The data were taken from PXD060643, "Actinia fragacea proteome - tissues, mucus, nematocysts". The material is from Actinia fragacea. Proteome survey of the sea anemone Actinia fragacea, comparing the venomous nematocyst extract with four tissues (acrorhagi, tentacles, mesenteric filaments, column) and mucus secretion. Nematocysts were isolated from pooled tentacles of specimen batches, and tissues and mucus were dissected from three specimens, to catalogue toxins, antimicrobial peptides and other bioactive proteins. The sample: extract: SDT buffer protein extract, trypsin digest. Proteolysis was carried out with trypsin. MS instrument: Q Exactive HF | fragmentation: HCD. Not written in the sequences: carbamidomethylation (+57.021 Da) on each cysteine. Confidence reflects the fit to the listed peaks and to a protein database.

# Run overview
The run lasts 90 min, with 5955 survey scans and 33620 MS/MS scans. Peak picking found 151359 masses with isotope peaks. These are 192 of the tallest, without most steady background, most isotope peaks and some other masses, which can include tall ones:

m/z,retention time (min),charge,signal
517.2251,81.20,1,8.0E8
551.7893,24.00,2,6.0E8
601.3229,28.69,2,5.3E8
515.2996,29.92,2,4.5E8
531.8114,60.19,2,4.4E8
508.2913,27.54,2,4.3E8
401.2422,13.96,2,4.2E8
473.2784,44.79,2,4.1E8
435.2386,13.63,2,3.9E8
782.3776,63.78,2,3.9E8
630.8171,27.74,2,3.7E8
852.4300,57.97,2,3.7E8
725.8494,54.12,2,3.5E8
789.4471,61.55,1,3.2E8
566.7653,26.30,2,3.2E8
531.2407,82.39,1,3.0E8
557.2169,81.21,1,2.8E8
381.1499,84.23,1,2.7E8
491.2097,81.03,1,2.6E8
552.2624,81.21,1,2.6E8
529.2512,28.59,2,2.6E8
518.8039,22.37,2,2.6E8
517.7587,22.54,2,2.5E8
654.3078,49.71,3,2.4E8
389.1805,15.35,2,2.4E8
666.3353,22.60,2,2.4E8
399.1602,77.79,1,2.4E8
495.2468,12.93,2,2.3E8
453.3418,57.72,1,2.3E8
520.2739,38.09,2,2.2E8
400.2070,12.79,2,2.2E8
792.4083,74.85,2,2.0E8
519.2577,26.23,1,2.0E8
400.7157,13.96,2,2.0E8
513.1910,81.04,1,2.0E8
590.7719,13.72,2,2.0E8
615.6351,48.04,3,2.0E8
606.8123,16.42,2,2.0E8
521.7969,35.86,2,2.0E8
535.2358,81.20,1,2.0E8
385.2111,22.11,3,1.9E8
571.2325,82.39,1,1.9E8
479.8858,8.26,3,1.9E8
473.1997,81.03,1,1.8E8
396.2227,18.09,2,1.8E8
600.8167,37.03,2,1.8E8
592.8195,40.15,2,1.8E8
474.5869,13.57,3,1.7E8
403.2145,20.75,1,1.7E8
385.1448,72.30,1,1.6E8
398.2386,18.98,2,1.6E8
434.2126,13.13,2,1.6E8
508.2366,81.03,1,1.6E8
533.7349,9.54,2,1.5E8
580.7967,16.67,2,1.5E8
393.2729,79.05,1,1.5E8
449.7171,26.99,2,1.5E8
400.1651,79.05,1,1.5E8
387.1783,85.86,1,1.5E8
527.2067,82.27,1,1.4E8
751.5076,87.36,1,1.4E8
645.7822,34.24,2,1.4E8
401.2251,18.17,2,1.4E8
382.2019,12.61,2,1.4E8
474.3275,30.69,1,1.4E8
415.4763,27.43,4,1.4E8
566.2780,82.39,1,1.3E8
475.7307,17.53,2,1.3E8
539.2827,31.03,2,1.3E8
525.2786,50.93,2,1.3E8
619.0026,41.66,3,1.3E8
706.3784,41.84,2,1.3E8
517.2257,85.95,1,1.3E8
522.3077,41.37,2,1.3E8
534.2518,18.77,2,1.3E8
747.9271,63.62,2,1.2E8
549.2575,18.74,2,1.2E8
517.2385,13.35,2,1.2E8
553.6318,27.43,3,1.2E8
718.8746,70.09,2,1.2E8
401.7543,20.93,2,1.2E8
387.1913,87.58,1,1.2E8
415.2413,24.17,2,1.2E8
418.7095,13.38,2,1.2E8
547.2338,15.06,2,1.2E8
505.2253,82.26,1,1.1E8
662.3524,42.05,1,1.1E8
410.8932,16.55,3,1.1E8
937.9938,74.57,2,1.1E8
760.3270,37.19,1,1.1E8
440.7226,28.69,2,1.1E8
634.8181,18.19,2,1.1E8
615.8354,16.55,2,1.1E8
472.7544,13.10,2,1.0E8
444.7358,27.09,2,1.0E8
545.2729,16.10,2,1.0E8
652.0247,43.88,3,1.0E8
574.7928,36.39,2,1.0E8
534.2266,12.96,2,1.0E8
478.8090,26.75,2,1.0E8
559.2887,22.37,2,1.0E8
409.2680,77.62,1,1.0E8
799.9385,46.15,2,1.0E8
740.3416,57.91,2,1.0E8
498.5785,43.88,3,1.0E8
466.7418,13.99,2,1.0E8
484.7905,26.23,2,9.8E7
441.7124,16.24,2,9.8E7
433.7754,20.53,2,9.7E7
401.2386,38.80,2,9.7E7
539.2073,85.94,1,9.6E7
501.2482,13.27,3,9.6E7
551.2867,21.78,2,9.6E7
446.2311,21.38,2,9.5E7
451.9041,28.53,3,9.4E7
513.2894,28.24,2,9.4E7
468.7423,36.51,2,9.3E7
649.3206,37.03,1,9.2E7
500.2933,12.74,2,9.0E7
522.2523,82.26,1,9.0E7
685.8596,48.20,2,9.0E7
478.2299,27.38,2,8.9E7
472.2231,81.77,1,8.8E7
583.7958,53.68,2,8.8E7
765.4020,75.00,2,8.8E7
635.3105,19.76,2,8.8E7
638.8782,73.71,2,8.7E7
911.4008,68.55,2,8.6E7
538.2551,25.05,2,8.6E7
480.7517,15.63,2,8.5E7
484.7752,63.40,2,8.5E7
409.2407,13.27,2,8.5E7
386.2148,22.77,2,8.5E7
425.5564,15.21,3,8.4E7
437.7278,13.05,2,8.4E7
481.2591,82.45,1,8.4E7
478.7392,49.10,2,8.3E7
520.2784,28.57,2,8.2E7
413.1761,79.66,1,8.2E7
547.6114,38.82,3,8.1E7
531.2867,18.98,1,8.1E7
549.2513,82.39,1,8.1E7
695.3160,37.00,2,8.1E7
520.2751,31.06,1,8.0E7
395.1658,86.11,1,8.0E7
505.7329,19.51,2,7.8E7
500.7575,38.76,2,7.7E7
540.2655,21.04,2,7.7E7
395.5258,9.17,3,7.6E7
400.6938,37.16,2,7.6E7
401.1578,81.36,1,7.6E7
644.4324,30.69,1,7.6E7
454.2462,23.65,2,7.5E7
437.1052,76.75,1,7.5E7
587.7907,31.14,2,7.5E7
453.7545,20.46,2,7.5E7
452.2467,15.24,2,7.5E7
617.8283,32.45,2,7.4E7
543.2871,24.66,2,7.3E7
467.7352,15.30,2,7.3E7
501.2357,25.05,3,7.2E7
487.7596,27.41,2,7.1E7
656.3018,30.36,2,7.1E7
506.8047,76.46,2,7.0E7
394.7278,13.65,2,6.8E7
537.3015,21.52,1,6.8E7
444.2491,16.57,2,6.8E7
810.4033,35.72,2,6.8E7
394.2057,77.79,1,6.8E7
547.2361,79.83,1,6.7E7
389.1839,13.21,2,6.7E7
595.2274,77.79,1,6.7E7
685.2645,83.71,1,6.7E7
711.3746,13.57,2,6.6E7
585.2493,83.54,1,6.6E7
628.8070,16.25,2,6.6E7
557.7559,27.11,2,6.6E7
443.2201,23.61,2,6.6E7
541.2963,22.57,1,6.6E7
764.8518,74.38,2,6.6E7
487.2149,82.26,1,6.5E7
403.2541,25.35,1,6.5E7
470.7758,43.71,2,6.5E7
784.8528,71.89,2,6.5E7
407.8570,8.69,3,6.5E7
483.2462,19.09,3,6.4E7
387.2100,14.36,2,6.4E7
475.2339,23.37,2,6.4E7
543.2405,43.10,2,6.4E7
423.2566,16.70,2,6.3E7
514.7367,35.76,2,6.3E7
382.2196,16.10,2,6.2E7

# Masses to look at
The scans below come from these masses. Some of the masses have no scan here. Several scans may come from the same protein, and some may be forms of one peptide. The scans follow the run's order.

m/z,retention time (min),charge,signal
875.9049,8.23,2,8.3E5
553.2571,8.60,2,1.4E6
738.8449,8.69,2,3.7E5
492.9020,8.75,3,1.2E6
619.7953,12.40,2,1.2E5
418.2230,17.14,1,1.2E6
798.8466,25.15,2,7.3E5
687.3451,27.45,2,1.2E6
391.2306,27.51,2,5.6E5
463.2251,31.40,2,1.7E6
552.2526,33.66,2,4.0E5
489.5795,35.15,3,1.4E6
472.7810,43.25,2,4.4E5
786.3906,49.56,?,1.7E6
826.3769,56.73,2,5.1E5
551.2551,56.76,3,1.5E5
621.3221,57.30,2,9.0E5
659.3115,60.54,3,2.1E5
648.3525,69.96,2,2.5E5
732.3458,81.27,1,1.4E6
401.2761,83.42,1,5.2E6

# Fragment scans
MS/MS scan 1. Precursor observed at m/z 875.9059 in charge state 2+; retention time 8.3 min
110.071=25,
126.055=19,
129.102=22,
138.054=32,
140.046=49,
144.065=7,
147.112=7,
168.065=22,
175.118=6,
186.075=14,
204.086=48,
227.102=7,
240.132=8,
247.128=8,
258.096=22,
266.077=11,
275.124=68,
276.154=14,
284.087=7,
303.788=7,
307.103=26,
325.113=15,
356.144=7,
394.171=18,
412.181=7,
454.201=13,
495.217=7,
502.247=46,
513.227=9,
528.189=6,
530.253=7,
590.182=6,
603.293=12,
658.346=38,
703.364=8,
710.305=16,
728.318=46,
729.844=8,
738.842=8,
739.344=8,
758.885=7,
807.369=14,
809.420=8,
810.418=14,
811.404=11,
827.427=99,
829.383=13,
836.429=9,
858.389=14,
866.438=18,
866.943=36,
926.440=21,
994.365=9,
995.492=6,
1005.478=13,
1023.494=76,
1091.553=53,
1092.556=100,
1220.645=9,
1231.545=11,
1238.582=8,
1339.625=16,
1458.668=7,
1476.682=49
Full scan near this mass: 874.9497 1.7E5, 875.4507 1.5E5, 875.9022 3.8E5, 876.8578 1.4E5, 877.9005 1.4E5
Assignments: {"1023.494": "y9", "275.124": "b2", "1476.682": "y13", "502.247": "y4", "728.318": "b6", "110.071": "immonium H", "129.102": "y1-H2O", "926.440": "y8", "394.171": "b3-H2O", "710.305": "b6-H2O", "1339.625": "y12", "807.369": "y14^2+", "276.154": "y2", "829.383": "y7", "1005.478": "y9-H2O", "454.201": "internal HTSQ", "603.293": "y5", "1231.545": "b11-H2O", "513.227": "b4", "1238.582": "y11", "739.344": "y13^2+ M+1", "247.128": "a2", "729.844": "y13-H2O^2+", "738.842": "y13^2+", "147.112": "y1", "1458.668": "y13-H2O", "412.181": "b3", "495.217": "b4-H2O", "356.144": "internal PEE"}
Rank 1: HHHTSQPPPETPEEK
Reliability: 99%
Not ruled out: none
From: Death-associated protein 1-like (LOC116287174, A0A6P8GZT7, Actinia tenebrosa)

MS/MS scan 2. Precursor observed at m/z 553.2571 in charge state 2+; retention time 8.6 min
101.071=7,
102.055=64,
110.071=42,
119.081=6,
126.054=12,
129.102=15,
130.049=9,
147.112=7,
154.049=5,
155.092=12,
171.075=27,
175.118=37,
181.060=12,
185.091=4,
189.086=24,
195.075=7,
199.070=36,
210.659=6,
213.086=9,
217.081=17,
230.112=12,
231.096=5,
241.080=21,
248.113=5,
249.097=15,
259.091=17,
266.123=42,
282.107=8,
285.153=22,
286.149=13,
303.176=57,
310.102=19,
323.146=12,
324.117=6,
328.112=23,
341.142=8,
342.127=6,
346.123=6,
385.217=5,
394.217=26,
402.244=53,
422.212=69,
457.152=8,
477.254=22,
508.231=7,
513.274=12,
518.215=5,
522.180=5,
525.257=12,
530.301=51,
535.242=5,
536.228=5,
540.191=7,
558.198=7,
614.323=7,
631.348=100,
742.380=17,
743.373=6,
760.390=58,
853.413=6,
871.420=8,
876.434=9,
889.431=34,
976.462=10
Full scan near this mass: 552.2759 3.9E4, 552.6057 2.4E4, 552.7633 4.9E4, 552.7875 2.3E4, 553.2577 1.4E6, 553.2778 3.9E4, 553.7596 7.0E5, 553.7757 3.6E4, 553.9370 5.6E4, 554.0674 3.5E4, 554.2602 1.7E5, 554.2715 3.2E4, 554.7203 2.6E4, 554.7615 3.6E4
Assignments: {"631.348": "y5", "102.055": "a1", "760.390": "y6", "303.176": "y2", "402.244": "y3", "530.301": "y4", "175.118": "y1", "199.070": "b2-H2O", "889.431": "y7", "189.086": "a2", "328.112": "b3-H2O", "241.080": "internal EE-H2O", "217.081": "b2", "259.091": "internal EE", "742.380": "y6-H2O", "286.149": "y2-NH3", "513.274": "y4-NH3", "230.112": "internal TQ", "976.462": "y8", "213.086": "internal ET-H2O", "871.420": "y7-H2O", "457.152": "b4-H2O", "614.323": "y5-NH3", "101.071": "immonium Q", "558.198": "b5-H2O", "346.123": "b3", "231.096": "internal ET", "385.217": "y3-NH3"}
Rank 1: ESEETQVQR
Reliability: 99%
Not ruled out: none
From: Uncharacterized protein LOC116305141 (LOC116305141, A0A1D8RAC7, Actinia tenebrosa)

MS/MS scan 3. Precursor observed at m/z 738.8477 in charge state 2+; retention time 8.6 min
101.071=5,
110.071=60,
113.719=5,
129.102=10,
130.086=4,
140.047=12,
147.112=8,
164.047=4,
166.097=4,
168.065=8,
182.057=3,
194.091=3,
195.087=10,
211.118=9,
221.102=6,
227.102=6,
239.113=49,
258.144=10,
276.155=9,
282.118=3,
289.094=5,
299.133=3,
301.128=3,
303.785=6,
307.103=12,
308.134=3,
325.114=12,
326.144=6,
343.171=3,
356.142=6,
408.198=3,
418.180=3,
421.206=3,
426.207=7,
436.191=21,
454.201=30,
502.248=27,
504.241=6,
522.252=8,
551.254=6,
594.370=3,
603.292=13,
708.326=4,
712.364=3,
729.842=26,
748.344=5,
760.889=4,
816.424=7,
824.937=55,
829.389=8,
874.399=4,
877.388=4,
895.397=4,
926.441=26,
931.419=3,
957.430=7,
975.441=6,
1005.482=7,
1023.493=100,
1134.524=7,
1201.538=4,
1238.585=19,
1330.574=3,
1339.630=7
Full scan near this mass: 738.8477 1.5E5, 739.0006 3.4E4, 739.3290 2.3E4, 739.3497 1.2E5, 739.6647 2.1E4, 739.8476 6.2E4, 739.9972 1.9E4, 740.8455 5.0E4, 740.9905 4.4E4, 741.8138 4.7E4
Compared with scan 1, the neutral mass is about 274.12 Da lighter. The peaks in common include that scan's y2, y4, y5, y7, y8, y9, y11 and y12. Shifted by that mass: that scan's b4 to 239.113 (b2 here), b6 to 454.201 (b4 here).
Assignments: {"1023.493": "y9", "110.071": "immonium H", "239.113": "b2", "454.201": "b4", "502.248": "y4", "926.441": "y8", "729.842": "p-H2O^2+", "436.191": "b4-H2O", "1238.585": "y11", "603.292": "y5", "129.102": "y1-H2O", "258.144": "y2-H2O", "276.155": "y2", "211.118": "a2", "147.112": "y1", "522.252": "internal PPPET", "829.389": "y7", "957.430": "b9-H2O", "1005.482": "y9-H2O", "1134.524": "y10-NH3", "1339.630": "y12", "426.207": "a4", "356.142": "internal PEE", "975.441": "b9", "227.102": "internal PE", "326.144": "b3", "551.254": "b5", "221.102": "b2-H2O", "101.071": "immonium Q", "1201.538": "b11", "874.399": "b8", "130.086": "y1-NH3", "1330.574": "b12", "421.206": "internal PPPE", "308.134": "b3-H2O"}
Rank 1: HTSQPPPETPEEK
Reliability: 99%
Not ruled out: none
From: Death-associated protein 1-like (LOC116287174, A0A6P8GZT7, Actinia tenebrosa)

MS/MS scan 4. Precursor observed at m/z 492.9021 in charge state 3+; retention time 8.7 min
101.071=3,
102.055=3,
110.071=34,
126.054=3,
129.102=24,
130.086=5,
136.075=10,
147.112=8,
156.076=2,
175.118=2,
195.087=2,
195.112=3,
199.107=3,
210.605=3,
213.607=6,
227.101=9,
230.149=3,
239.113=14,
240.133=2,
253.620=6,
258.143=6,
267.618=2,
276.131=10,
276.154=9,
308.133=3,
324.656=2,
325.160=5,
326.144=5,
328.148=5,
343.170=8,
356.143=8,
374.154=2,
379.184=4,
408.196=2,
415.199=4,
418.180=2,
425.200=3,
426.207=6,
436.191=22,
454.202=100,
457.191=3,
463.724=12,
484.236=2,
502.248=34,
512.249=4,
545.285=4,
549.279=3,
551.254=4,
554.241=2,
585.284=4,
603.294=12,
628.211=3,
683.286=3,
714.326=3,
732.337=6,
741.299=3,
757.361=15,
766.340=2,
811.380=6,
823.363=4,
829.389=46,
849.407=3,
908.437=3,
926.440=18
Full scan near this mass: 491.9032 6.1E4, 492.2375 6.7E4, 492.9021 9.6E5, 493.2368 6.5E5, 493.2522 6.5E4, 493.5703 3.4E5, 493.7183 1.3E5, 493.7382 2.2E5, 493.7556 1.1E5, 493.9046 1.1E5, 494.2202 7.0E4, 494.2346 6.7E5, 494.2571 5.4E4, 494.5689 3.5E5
Same neutral mass as scan 3, in a different charge state and at about the same time. Shared peaks include scan 3's b4, b5, y1, y2, y4, y5, y7 and y8.
Assignments: {"454.202": "b4", "829.389": "y7", "110.071": "immonium H", "502.248": "y4", "129.102": "y1-H2O", "436.191": "b4-H2O", "926.440": "y8", "239.113": "b2", "603.294": "y5", "463.724": "y8^2+", "276.131": "b5^2+", "276.154": "y2", "227.101": "internal PE", "147.112": "y1", "356.143": "internal PEE", "426.207": "a4", "811.380": "y7-H2O", "258.143": "y2-H2O", "732.337": "y6", "328.148": "internal PET", "130.086": "y1-NH3", "326.144": "b3", "551.254": "b5", "512.249": "y9^2+", "415.199": "y7^2+", "585.284": "y5-H2O", "195.112": "internal PP", "102.055": "immonium E", "457.191": "internal ETPE", "199.107": "internal TP", "714.326": "y6-H2O", "308.133": "b3-H2O", "683.286": "internal PETPEE", "101.071": "immonium Q", "908.437": "y8-H2O", "425.200": "internal PPET", "484.236": "y4-H2O", "324.656": "b6^2+", "267.618": "b5-NH3^2+", "554.241": "internal PETPE"}
Rank 1: HTSQPPPETPEEK
Reliability: 99%
Not ruled out: none
From: Death-associated protein 1-like (LOC116287174, A0A6P8GZT7, Actinia tenebrosa)

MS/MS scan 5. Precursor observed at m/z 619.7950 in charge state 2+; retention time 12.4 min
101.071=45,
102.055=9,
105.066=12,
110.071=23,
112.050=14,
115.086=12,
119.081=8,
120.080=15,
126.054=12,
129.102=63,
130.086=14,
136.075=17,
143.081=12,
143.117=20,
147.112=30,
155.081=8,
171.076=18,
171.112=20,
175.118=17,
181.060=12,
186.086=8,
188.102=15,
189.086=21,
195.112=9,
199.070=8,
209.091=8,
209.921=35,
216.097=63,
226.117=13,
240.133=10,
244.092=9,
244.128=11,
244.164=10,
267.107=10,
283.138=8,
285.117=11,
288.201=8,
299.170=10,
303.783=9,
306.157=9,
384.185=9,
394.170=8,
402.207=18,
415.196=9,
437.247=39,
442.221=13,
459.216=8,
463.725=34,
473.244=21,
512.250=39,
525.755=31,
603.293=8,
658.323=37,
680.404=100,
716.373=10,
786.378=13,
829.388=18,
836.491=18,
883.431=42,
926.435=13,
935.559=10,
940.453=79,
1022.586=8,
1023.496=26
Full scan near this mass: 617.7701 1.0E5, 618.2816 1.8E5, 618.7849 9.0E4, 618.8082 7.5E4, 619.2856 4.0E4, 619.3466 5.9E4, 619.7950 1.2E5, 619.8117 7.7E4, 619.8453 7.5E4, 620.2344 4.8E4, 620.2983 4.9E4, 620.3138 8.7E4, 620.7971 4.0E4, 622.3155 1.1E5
Relative to scan 3, the neutral mass is about 238.11 Da lighter. Recurring here: scan 3's y1, y5, y7, y8 and y9. Shifted by that mass: scan 3's b4 to 216.097 (b2 here).
Assignments: {"216.097": "b2", "129.102": "y1-H2O", "101.071": "immonium Q", "512.250": "y9^2+", "463.725": "y8^2+", "147.112": "y1", "1023.496": "y9", "829.388": "y7", "188.102": "a2", "130.086": "y1-NH3", "926.435": "y8", "102.055": "immonium E", "415.196": "y7^2+", "603.293": "y5", "199.070": "b2-NH3"}
Rank 1: SQPPPETPEEK
Reliability: 99%
Not ruled out: none
From: Death-associated protein 1-like (LOC116287174, A0A6P8GZT7, Actinia tenebrosa)

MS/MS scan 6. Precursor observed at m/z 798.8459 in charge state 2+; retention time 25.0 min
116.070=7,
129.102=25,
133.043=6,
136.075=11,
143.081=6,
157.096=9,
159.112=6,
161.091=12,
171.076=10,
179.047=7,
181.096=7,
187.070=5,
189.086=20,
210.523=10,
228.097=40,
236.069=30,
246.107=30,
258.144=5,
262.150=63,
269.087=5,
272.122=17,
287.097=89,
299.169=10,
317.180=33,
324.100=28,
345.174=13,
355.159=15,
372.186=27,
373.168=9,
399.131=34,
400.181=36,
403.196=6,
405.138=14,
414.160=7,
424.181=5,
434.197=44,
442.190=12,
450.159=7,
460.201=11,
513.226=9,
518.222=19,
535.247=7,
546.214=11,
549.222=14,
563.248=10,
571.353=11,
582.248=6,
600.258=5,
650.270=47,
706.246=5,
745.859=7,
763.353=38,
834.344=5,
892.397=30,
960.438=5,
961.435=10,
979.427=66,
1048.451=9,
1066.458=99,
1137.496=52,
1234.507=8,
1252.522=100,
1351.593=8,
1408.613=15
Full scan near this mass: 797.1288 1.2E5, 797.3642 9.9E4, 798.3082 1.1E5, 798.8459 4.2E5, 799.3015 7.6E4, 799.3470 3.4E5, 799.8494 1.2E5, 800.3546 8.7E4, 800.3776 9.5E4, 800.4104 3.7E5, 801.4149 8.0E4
Assignments: {"1252.522": "y12", "1066.458": "y10", "979.427": "y9", "262.150": "y2", "1137.496": "y11", "650.270": "y6", "434.197": "y4", "228.097": "b3-H2O", "763.353": "y7", "317.180": "a4", "892.397": "y8", "246.107": "b3", "129.102": "internal GV-CO", "189.086": "b2", "272.122": "internal GVD", "1408.613": "y14", "549.222": "y5", "345.174": "b4", "442.190": "b5-H2O", "161.091": "a2", "460.201": "b5", "171.076": "b2-H2O", "373.168": "internal TGVD", "513.226": "b6-H2O", "1048.451": "y10-H2O", "157.096": "internal GV", "1234.507": "y12-H2O", "1351.593": "y13", "834.344": "b9", "258.144": "internal TGV", "600.258": "b7-H2O", "187.070": "internal DA"}
Rank 1: STGVDASSEITDGDSR
Reliability: 99%
Not ruled out: none
From: RNA-binding protein Nova-1-like isoform X1 (LOC116301726, A0A6P8IIV0, Actinia tenebrosa)

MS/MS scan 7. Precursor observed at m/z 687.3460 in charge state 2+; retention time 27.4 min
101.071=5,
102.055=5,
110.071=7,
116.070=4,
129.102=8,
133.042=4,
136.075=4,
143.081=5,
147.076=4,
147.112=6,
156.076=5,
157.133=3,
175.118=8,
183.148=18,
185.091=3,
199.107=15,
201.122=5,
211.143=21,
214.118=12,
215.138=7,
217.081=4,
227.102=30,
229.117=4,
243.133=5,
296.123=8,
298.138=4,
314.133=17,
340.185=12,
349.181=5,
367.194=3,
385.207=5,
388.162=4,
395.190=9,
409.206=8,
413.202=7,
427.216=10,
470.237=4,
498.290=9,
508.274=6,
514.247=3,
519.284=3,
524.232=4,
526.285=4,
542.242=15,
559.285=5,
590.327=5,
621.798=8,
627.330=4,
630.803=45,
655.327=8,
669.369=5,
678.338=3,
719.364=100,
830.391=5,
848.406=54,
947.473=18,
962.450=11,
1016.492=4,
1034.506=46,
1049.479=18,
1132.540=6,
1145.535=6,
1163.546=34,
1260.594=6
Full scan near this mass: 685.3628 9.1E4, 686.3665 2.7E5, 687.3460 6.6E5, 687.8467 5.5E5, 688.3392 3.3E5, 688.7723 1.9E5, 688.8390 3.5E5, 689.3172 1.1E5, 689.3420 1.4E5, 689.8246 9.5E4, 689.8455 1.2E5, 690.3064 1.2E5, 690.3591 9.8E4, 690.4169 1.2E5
Assignments: {"719.364": "y7", "848.406": "y8", "1034.506": "y10", "630.803": "y12^2+", "1163.546": "y11", "227.102": "internal PE", "211.143": "b2", "183.148": "a2", "947.473": "y9", "314.133": "internal PES", "199.107": "internal PE-CO", "542.242": "internal PESVE", "340.185": "b3", "427.216": "b4", "498.290": "a5", "621.798": "y12-H2O^2+", "655.327": "b6", "296.123": "internal PES-H2O", "175.118": "y1", "409.206": "b4-H2O", "413.202": "internal PESV", "1260.594": "y12", "508.274": "b5-H2O", "1145.535": "y11-H2O", "102.055": "immonium E", "201.122": "internal VE-CO", "349.181": "y3", "830.391": "y8-H2O", "526.285": "b5", "627.330": "a6", "1016.492": "y10-H2O", "229.117": "internal VE", "217.081": "internal ES", "678.338": "p-H2O^2+", "185.091": "internal PS"}
Rank 1: LPESVEPSSVSSR
Reliability: 99%
Not ruled out: none
From: Heat shock protein beta-6-like (LOC116303826, A0A6P8IQR8, Actinia tenebrosa)

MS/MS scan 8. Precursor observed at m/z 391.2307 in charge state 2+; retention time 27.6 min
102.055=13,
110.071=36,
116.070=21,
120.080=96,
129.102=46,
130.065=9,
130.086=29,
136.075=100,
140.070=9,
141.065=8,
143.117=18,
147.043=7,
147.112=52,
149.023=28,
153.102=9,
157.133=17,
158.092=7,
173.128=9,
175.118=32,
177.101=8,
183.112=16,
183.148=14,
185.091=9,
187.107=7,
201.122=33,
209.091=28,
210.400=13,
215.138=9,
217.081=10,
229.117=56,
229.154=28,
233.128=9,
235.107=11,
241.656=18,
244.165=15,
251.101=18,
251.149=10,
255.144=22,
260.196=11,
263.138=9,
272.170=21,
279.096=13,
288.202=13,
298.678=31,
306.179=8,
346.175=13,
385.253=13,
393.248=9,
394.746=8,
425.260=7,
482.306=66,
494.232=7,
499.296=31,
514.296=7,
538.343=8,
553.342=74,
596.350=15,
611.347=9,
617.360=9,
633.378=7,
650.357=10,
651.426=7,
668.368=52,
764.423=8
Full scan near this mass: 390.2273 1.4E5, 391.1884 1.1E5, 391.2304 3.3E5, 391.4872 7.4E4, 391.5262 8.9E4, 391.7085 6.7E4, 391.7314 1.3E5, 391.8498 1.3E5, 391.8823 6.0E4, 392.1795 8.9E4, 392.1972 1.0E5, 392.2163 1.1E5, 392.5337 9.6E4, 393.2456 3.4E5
Assignments: {"553.342": "y5", "482.306": "y4", "229.117": "b2", "668.368": "y6", "201.122": "a2", "175.118": "y1", "255.144": "y2-NH3", "272.170": "y2", "241.656": "y4^2+", "385.253": "y3", "650.357": "y6-H2O", "158.092": "y1-NH3"}
Rank 1: IDAPIPR
Reliability: 95%
Not ruled out: none
From: Uncharacterized protein LOC116297119 (LOC116297119, A0A6P8I0T6, Actinia tenebrosa)

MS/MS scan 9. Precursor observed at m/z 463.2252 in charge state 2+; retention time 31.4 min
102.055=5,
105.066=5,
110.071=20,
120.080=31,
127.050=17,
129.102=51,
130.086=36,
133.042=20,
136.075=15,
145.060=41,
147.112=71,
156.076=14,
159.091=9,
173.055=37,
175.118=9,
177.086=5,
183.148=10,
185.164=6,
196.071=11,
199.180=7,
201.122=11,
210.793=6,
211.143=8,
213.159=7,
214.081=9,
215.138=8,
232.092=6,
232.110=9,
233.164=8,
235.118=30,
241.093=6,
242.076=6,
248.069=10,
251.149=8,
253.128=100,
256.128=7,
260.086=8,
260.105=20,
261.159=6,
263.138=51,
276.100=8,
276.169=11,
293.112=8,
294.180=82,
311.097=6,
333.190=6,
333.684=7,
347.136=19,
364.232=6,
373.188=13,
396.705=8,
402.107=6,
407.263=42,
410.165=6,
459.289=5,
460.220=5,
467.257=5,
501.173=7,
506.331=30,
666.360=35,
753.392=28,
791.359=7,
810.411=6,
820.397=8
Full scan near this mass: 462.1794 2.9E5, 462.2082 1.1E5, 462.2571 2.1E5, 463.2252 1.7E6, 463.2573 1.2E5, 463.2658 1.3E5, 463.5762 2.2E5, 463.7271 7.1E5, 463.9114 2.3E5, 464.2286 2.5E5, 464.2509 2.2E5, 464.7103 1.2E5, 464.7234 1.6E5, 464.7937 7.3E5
Assignments: {"294.180": "y2", "147.112": "y1", "129.102": "y1-H2O", "407.263": "y3", "145.060": "a2", "173.055": "b2", "130.086": "y1-NH3", "666.360": "y5", "120.080": "immonium F", "506.331": "y4", "753.392": "y6", "133.042": "immonium C(cam)", "260.105": "internal CV", "347.136": "internal SCV", "373.188": "internal CVI", "276.169": "y2-H2O", "248.069": "internal SC", "232.110": "internal CV-CO", "396.705": "y7-H2O^2+", "260.086": "b3", "233.164": "internal IF-CO", "501.173": "b5-H2O", "333.684": "y5^2+", "213.159": "internal VI", "402.107": "b4-H2O", "232.092": "a3", "185.164": "internal VI-CO", "810.411": "y7", "242.076": "b3-H2O", "261.159": "internal IF", "460.220": "internal SCVI"}
Rank 1: DGSCVIFK
Reliability: 99%
Not ruled out: none
From: Transcobalamin-2-like (LOC116294064, A0A6P8HM71, Actinia tenebrosa)

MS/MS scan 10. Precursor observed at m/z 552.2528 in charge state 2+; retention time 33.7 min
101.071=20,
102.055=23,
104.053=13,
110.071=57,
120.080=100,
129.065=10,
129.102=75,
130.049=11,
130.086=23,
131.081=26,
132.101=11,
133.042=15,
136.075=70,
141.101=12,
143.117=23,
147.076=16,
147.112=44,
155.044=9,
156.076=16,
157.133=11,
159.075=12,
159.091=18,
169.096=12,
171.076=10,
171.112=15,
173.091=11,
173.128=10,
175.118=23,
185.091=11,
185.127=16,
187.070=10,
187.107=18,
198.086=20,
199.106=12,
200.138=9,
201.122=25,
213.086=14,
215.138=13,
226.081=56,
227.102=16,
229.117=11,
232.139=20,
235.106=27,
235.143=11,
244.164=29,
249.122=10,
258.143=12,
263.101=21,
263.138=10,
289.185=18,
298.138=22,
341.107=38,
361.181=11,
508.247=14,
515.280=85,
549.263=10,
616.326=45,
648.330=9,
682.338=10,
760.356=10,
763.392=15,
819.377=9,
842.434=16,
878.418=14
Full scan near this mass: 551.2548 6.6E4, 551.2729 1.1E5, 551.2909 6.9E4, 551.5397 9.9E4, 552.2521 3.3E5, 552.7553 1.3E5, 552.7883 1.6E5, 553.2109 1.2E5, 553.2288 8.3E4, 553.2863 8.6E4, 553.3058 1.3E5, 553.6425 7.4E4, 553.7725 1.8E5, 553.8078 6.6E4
Assignments: {"120.080": "immonium F", "515.280": "y5", "129.102": "y1-H2O", "226.081": "b3", "616.326": "y6", "147.112": "y1", "341.107": "b4", "201.122": "y2-NH3", "130.086": "y1-NH3", "102.055": "immonium E", "298.138": "internal PEA", "198.086": "a3", "289.185": "y3", "763.392": "y7", "878.418": "y8", "258.143": "y5^2+", "200.138": "y2-H2O", "155.044": "b2"}
Rank 1: GN(-17.03)ADFTPEAAK
Reliability: 70%
Not ruled out: none
From: Death-associated protein 1-like (LOC116287174, A0A6P8GZT7, Actinia tenebrosa), if the peptide is right

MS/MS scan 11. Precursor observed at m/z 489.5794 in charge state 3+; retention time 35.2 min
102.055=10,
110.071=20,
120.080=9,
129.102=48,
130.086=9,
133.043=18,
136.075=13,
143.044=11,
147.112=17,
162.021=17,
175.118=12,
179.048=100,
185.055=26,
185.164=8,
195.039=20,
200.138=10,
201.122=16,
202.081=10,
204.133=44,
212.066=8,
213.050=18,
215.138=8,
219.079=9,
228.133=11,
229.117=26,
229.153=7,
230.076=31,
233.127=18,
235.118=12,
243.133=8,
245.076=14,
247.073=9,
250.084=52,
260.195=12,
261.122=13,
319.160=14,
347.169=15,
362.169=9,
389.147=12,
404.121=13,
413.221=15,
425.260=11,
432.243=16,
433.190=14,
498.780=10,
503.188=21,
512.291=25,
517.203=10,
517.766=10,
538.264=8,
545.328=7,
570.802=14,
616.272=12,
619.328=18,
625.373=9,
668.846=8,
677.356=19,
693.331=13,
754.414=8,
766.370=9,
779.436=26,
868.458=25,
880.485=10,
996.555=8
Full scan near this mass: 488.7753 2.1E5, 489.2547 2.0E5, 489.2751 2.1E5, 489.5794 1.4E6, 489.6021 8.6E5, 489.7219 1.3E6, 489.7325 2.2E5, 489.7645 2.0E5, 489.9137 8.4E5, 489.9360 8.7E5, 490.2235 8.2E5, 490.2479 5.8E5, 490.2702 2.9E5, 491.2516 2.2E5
Assignments: {"129.102": "y1-H2O", "204.133": "y2", "230.076": "b2", "779.436": "y7", "110.071": "immonium H", "619.328": "y11^2+", "213.050": "b2-NH3", "147.112": "y1", "432.243": "y4", "413.221": "y11^3+", "319.160": "y3", "570.802": "y10^2+", "693.331": "internal PPYTPH", "136.075": "immonium Y", "202.081": "a2", "880.485": "y8", "362.169": "internal PYT", "130.086": "y1-NH3", "212.066": "b2-H2O", "545.328": "y5"}
Rank 1: DNPPYTPHIIDGK
Reliability: 99%
Not ruled out: none
From: Lysosomal alpha-glucosidase-like (LOC116308764, A0A6P8J4W8, Actinia tenebrosa)

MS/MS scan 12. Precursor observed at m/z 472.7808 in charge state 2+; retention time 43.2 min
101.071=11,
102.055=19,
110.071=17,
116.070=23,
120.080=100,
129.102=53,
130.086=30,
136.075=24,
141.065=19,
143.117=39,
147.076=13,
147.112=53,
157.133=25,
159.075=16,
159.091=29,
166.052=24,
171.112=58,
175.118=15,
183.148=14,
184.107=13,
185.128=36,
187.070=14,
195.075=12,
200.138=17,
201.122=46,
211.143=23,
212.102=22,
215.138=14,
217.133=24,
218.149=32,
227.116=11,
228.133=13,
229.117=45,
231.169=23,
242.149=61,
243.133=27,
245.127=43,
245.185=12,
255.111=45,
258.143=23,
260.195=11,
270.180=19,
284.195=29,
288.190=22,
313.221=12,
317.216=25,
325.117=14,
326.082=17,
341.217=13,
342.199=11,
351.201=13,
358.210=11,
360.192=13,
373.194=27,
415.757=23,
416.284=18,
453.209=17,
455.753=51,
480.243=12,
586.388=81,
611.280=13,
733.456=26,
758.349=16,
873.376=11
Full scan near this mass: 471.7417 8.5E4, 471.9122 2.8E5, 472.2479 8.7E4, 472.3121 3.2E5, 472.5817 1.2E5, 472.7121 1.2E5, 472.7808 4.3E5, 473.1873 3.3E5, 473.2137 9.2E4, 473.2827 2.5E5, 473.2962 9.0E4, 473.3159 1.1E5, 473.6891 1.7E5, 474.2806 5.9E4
Assignments: {"120.080": "immonium F", "586.388": "y6", "129.102": "y1-H2O", "147.112": "y1", "201.122": "y2-NH3", "218.149": "y2", "130.086": "y1-NH3", "733.456": "y7", "317.216": "y3", "415.757": "y8^2+", "212.102": "b2", "270.180": "internal GLV", "416.284": "y4", "200.138": "y2-H2O", "184.107": "a2", "195.075": "b2-NH3"}
Rank 1: NPFGLVVAK
Reliability: 99%
Not ruled out: none
From: Lysosomal alpha-glucosidase-like (LOC116308764, A0A6P8J4W8, Actinia tenebrosa)

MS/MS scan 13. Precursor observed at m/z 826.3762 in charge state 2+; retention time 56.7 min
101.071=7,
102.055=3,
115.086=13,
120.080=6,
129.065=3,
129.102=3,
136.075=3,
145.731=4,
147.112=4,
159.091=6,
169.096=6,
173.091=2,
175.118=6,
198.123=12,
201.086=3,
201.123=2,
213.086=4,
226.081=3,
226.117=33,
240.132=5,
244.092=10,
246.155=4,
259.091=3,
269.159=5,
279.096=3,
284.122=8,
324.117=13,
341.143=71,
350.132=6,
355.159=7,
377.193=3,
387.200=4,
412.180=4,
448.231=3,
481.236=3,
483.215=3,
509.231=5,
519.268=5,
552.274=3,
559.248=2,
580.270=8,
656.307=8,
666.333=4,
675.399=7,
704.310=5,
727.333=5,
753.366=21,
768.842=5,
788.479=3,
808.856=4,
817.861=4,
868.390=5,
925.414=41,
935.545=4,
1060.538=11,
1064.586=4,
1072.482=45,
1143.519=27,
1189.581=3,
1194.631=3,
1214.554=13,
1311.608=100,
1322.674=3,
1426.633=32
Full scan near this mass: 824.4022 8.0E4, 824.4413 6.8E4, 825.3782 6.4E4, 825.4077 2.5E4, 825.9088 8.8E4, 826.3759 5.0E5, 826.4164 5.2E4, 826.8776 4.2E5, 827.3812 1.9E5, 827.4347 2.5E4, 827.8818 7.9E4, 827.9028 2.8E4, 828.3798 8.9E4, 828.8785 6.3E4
Assignments: {"1311.608": "y13", "341.143": "b3", "1072.482": "y10", "925.414": "y9", "226.117": "b2", "1426.633": "y14", "1143.519": "y11", "753.366": "y7", "1214.554": "y12", "324.117": "b3-NH3", "198.123": "a2", "244.092": "internal QD", "656.307": "y13^2+", "580.270": "b6", "284.122": "internal DPA", "355.159": "internal DPAA", "101.071": "immonium Q", "175.118": "y1", "169.096": "internal PA", "350.132": "internal DSF", "120.080": "immonium F", "240.132": "internal PAA", "519.268": "y5", "868.390": "y8", "727.333": "b7", "509.231": "b5", "768.842": "y15-H2O^2+", "666.333": "y6", "817.861": "p-NH3^2+", "246.155": "y2", "412.180": "internal QDPA", "213.086": "internal DP", "387.200": "internal PAAF", "552.274": "a6", "481.236": "a5", "377.193": "y3", "448.231": "y4", "559.248": "internal PAAFGD"}
Rank 1: PQDPAAFGDSFAAMAR
Reliability: 99%
Not ruled out: none
From: Lysosomal alpha-glucosidase-like (LOC116308764, A0A6P8J4W8, Actinia tenebrosa)

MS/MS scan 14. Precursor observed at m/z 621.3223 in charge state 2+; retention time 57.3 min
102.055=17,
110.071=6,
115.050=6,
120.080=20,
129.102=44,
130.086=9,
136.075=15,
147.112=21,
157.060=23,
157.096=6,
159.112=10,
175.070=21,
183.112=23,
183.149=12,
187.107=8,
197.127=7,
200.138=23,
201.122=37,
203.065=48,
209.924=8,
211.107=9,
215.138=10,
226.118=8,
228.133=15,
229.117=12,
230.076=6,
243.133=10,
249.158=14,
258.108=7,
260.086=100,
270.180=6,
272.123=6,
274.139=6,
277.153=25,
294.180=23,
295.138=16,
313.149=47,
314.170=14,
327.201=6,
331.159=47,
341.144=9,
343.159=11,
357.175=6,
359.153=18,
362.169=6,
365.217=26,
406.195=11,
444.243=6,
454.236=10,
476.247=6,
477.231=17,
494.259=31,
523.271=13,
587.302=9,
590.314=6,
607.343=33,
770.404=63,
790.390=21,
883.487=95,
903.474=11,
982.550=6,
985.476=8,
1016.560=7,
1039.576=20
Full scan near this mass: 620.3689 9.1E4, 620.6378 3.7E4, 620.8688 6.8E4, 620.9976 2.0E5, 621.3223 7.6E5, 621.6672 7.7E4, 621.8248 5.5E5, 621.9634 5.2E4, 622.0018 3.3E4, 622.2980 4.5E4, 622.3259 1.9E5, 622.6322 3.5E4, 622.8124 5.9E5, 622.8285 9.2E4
Assignments: {"260.086": "b3", "883.487": "y7", "770.404": "y6", "203.065": "b2", "331.159": "a4", "129.102": "y1-H2O", "607.343": "y5", "494.259": "y4", "365.217": "y3", "277.153": "y2-NH3", "294.180": "y2", "175.070": "a2", "147.112": "y1", "120.080": "immonium F", "1039.576": "y9", "359.153": "b4", "102.055": "immonium E", "477.231": "y4-NH3", "136.075": "immonium Y", "314.170": "internal IEA", "406.195": "internal YIE", "215.138": "internal IE-CO", "243.133": "internal IE", "341.144": "b4-H2O", "130.086": "y1-NH3", "270.180": "internal GVL", "157.096": "internal GV", "476.247": "y4-H2O", "590.314": "y5-NH3", "272.123": "internal DGV", "982.550": "y8"}
Rank 1: SDGVLYIEAFK
Reliability: 99%
Not ruled out: none
From: Heat shock protein beta-6-like (LOC116303826, A0A6P8IQR8, Actinia tenebrosa)

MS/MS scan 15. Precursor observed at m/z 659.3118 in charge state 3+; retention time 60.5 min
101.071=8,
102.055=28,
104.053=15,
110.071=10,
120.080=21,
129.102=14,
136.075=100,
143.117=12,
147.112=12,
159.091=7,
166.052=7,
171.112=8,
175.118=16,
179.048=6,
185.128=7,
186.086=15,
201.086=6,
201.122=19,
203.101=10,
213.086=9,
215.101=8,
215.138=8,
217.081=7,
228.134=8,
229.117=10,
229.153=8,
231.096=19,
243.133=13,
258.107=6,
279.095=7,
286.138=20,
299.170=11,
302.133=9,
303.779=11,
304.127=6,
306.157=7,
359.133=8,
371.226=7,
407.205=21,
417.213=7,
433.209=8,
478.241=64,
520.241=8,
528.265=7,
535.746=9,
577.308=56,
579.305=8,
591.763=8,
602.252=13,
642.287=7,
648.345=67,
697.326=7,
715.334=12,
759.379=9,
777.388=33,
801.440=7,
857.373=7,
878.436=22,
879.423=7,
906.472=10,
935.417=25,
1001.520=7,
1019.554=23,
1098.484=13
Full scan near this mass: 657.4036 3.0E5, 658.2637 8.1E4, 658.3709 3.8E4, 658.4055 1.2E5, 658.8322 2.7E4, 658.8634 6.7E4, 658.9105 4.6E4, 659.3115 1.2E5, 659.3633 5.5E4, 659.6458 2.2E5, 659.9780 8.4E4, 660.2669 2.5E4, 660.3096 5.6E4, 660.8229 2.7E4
Assignments: {"136.075": "immonium Y", "648.345": "y6", "478.241": "y4", "577.308": "y5", "777.388": "y7", "102.055": "immonium E", "935.417": "b8", "878.436": "y8", "407.205": "y3", "201.122": "internal SL", "231.096": "internal TE", "175.118": "y1", "104.053": "immonium M", "602.252": "b5", "1098.484": "b9", "143.117": "internal AV-CO", "715.334": "b6", "110.071": "immonium H", "203.101": "internal TE-CO", "302.133": "internal TEA", "759.379": "y7-H2O", "213.086": "internal TE-H2O", "171.112": "internal AV", "215.101": "internal DV", "697.326": "b6-H2O", "306.157": "y2", "279.095": "b2", "201.086": "internal EA"}
Rank 1: YDVHSLYGYTEAVATMR
Reliability: 99%
Not ruled out: none
From: Lysosomal alpha-glucosidase-like (LOC116308764, A0A6P8J4W8, Actinia tenebrosa)

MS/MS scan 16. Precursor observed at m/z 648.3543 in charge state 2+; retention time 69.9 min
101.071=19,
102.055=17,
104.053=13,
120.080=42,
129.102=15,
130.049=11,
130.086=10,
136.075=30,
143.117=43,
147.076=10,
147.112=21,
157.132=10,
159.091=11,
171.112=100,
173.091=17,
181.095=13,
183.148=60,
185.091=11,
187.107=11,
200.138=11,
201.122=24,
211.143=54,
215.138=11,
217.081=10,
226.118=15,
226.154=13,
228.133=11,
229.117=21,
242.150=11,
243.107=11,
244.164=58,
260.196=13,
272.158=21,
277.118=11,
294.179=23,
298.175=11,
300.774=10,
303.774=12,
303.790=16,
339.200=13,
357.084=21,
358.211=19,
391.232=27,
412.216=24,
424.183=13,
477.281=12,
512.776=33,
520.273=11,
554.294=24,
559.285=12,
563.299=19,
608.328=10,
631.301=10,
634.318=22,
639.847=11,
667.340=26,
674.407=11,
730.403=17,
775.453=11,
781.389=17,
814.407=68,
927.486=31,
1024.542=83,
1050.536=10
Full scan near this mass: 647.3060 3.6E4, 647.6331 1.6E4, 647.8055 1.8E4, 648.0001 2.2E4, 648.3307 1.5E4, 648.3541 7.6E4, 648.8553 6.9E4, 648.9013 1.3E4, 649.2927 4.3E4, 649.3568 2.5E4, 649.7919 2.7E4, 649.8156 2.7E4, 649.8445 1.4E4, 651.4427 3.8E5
Assignments: {"171.112": "b2", "1024.542": "y8", "814.407": "y6", "183.148": "internal PL-CO", "244.164": "y2", "211.143": "internal PL", "143.117": "a2", "120.080": "immonium F", "512.776": "y8^2+", "927.486": "y7", "391.232": "y3", "667.340": "y5", "554.294": "y9-H2O^2+", "634.318": "internal PLFFE", "272.158": "b3", "147.112": "y1", "358.211": "internal PLF", "563.299": "y9^2+", "173.091": "internal AT", "102.055": "immonium E", "781.389": "internal PLFFEF", "129.102": "y1-H2O", "226.154": "y2-H2O", "424.183": "internal FFE", "277.118": "internal FE", "520.273": "y4", "130.086": "y1-NH3"}
Rank 1: VATPLFFEFPK
Reliability: 99%
Not ruled out: none
From: Lysosomal alpha-glucosidase-like (LOC116308764, A0A6P8J4W8, Actinia tenebrosa)

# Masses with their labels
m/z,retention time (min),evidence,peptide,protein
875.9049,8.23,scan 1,HHHTSQPPPETPEEK,Death-associated protein 1-like (A0A6P8GZT7)
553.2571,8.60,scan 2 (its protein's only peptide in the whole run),ESEETQVQR,Uncharacterized protein LOC116305141 (A0A1D8RAC7) (rests on one peptide)
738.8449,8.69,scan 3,HTSQPPPETPEEK,Death-associated protein 1-like (A0A6P8GZT7)
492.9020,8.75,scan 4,HTSQPPPETPEEK,Death-associated protein 1-like (A0A6P8GZT7)
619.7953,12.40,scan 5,SQPPPETPEEK,Death-associated protein 1-like (A0A6P8GZT7)
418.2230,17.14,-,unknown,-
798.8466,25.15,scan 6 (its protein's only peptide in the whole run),STGVDASSEITDGDSR,RNA-binding protein Nova-1-like isoform X1 (A0A6P8IIV0) (rests on one peptide)
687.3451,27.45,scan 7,LPESVEPSSVSSR,Heat shock protein beta-6-like (A0A6P8IQR8)
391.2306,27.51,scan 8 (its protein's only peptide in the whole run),IDAPIPR,Uncharacterized protein LOC116297119 (A0A6P8I0T6) (rests on one peptide)
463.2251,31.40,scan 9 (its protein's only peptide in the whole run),DGSCVIFK,Transcobalamin-2-like (A0A6P8HM71) (rests on one peptide)
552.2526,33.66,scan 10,GN(-17.03)ADFTPEAAK (uncertain),"Death-associated protein 1-like (A0A6P8GZT7), if the peptide is right"
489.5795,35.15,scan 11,DNPPYTPHIIDGK,Lysosomal alpha-glucosidase-like (A0A6P8J4W8)
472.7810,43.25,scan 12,NPFGLVVAK,Lysosomal alpha-glucosidase-like (A0A6P8J4W8)
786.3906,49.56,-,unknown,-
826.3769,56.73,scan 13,PQDPAAFGDSFAAMAR,Lysosomal alpha-glucosidase-like (A0A6P8J4W8)
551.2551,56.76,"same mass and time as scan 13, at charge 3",PQDPAAFGDSFAAMAR,Lysosomal alpha-glucosidase-like (A0A6P8J4W8)
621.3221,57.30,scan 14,SDGVLYIEAFK,Heat shock protein beta-6-like (A0A6P8IQR8)
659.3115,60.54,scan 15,YDVHSLYGYTEAVATMR,Lysosomal alpha-glucosidase-like (A0A6P8J4W8)
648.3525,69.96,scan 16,VATPLFFEFPK,Lysosomal alpha-glucosidase-like (A0A6P8J4W8)
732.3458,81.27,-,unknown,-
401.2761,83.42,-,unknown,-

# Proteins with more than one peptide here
- Scans 1, 3, 4 and 5: 3 peptides of Death-associated protein 1-like (LOC116287174, A0A6P8GZT7, Actinia tenebrosa). These scans cover residues 29-43 of its 111 residues. Scan 10 may belong here too.
- Scans 7 and 14: 2 peptides of Heat shock protein beta-6-like (LOC116303826, A0A6P8IQR8, Actinia tenebrosa). These scans cover residues 55-67 and 70-80 of its 198 residues.
- Scans 11, 12, 13, 15 and 16: 5 peptides of Lysosomal alpha-glucosidase-like (LOC116308764, A0A6P8J4W8, Actinia tenebrosa). These scans cover residues 500-512, 530-546, 642-657, 684-694 and 787-795 of its 905 residues.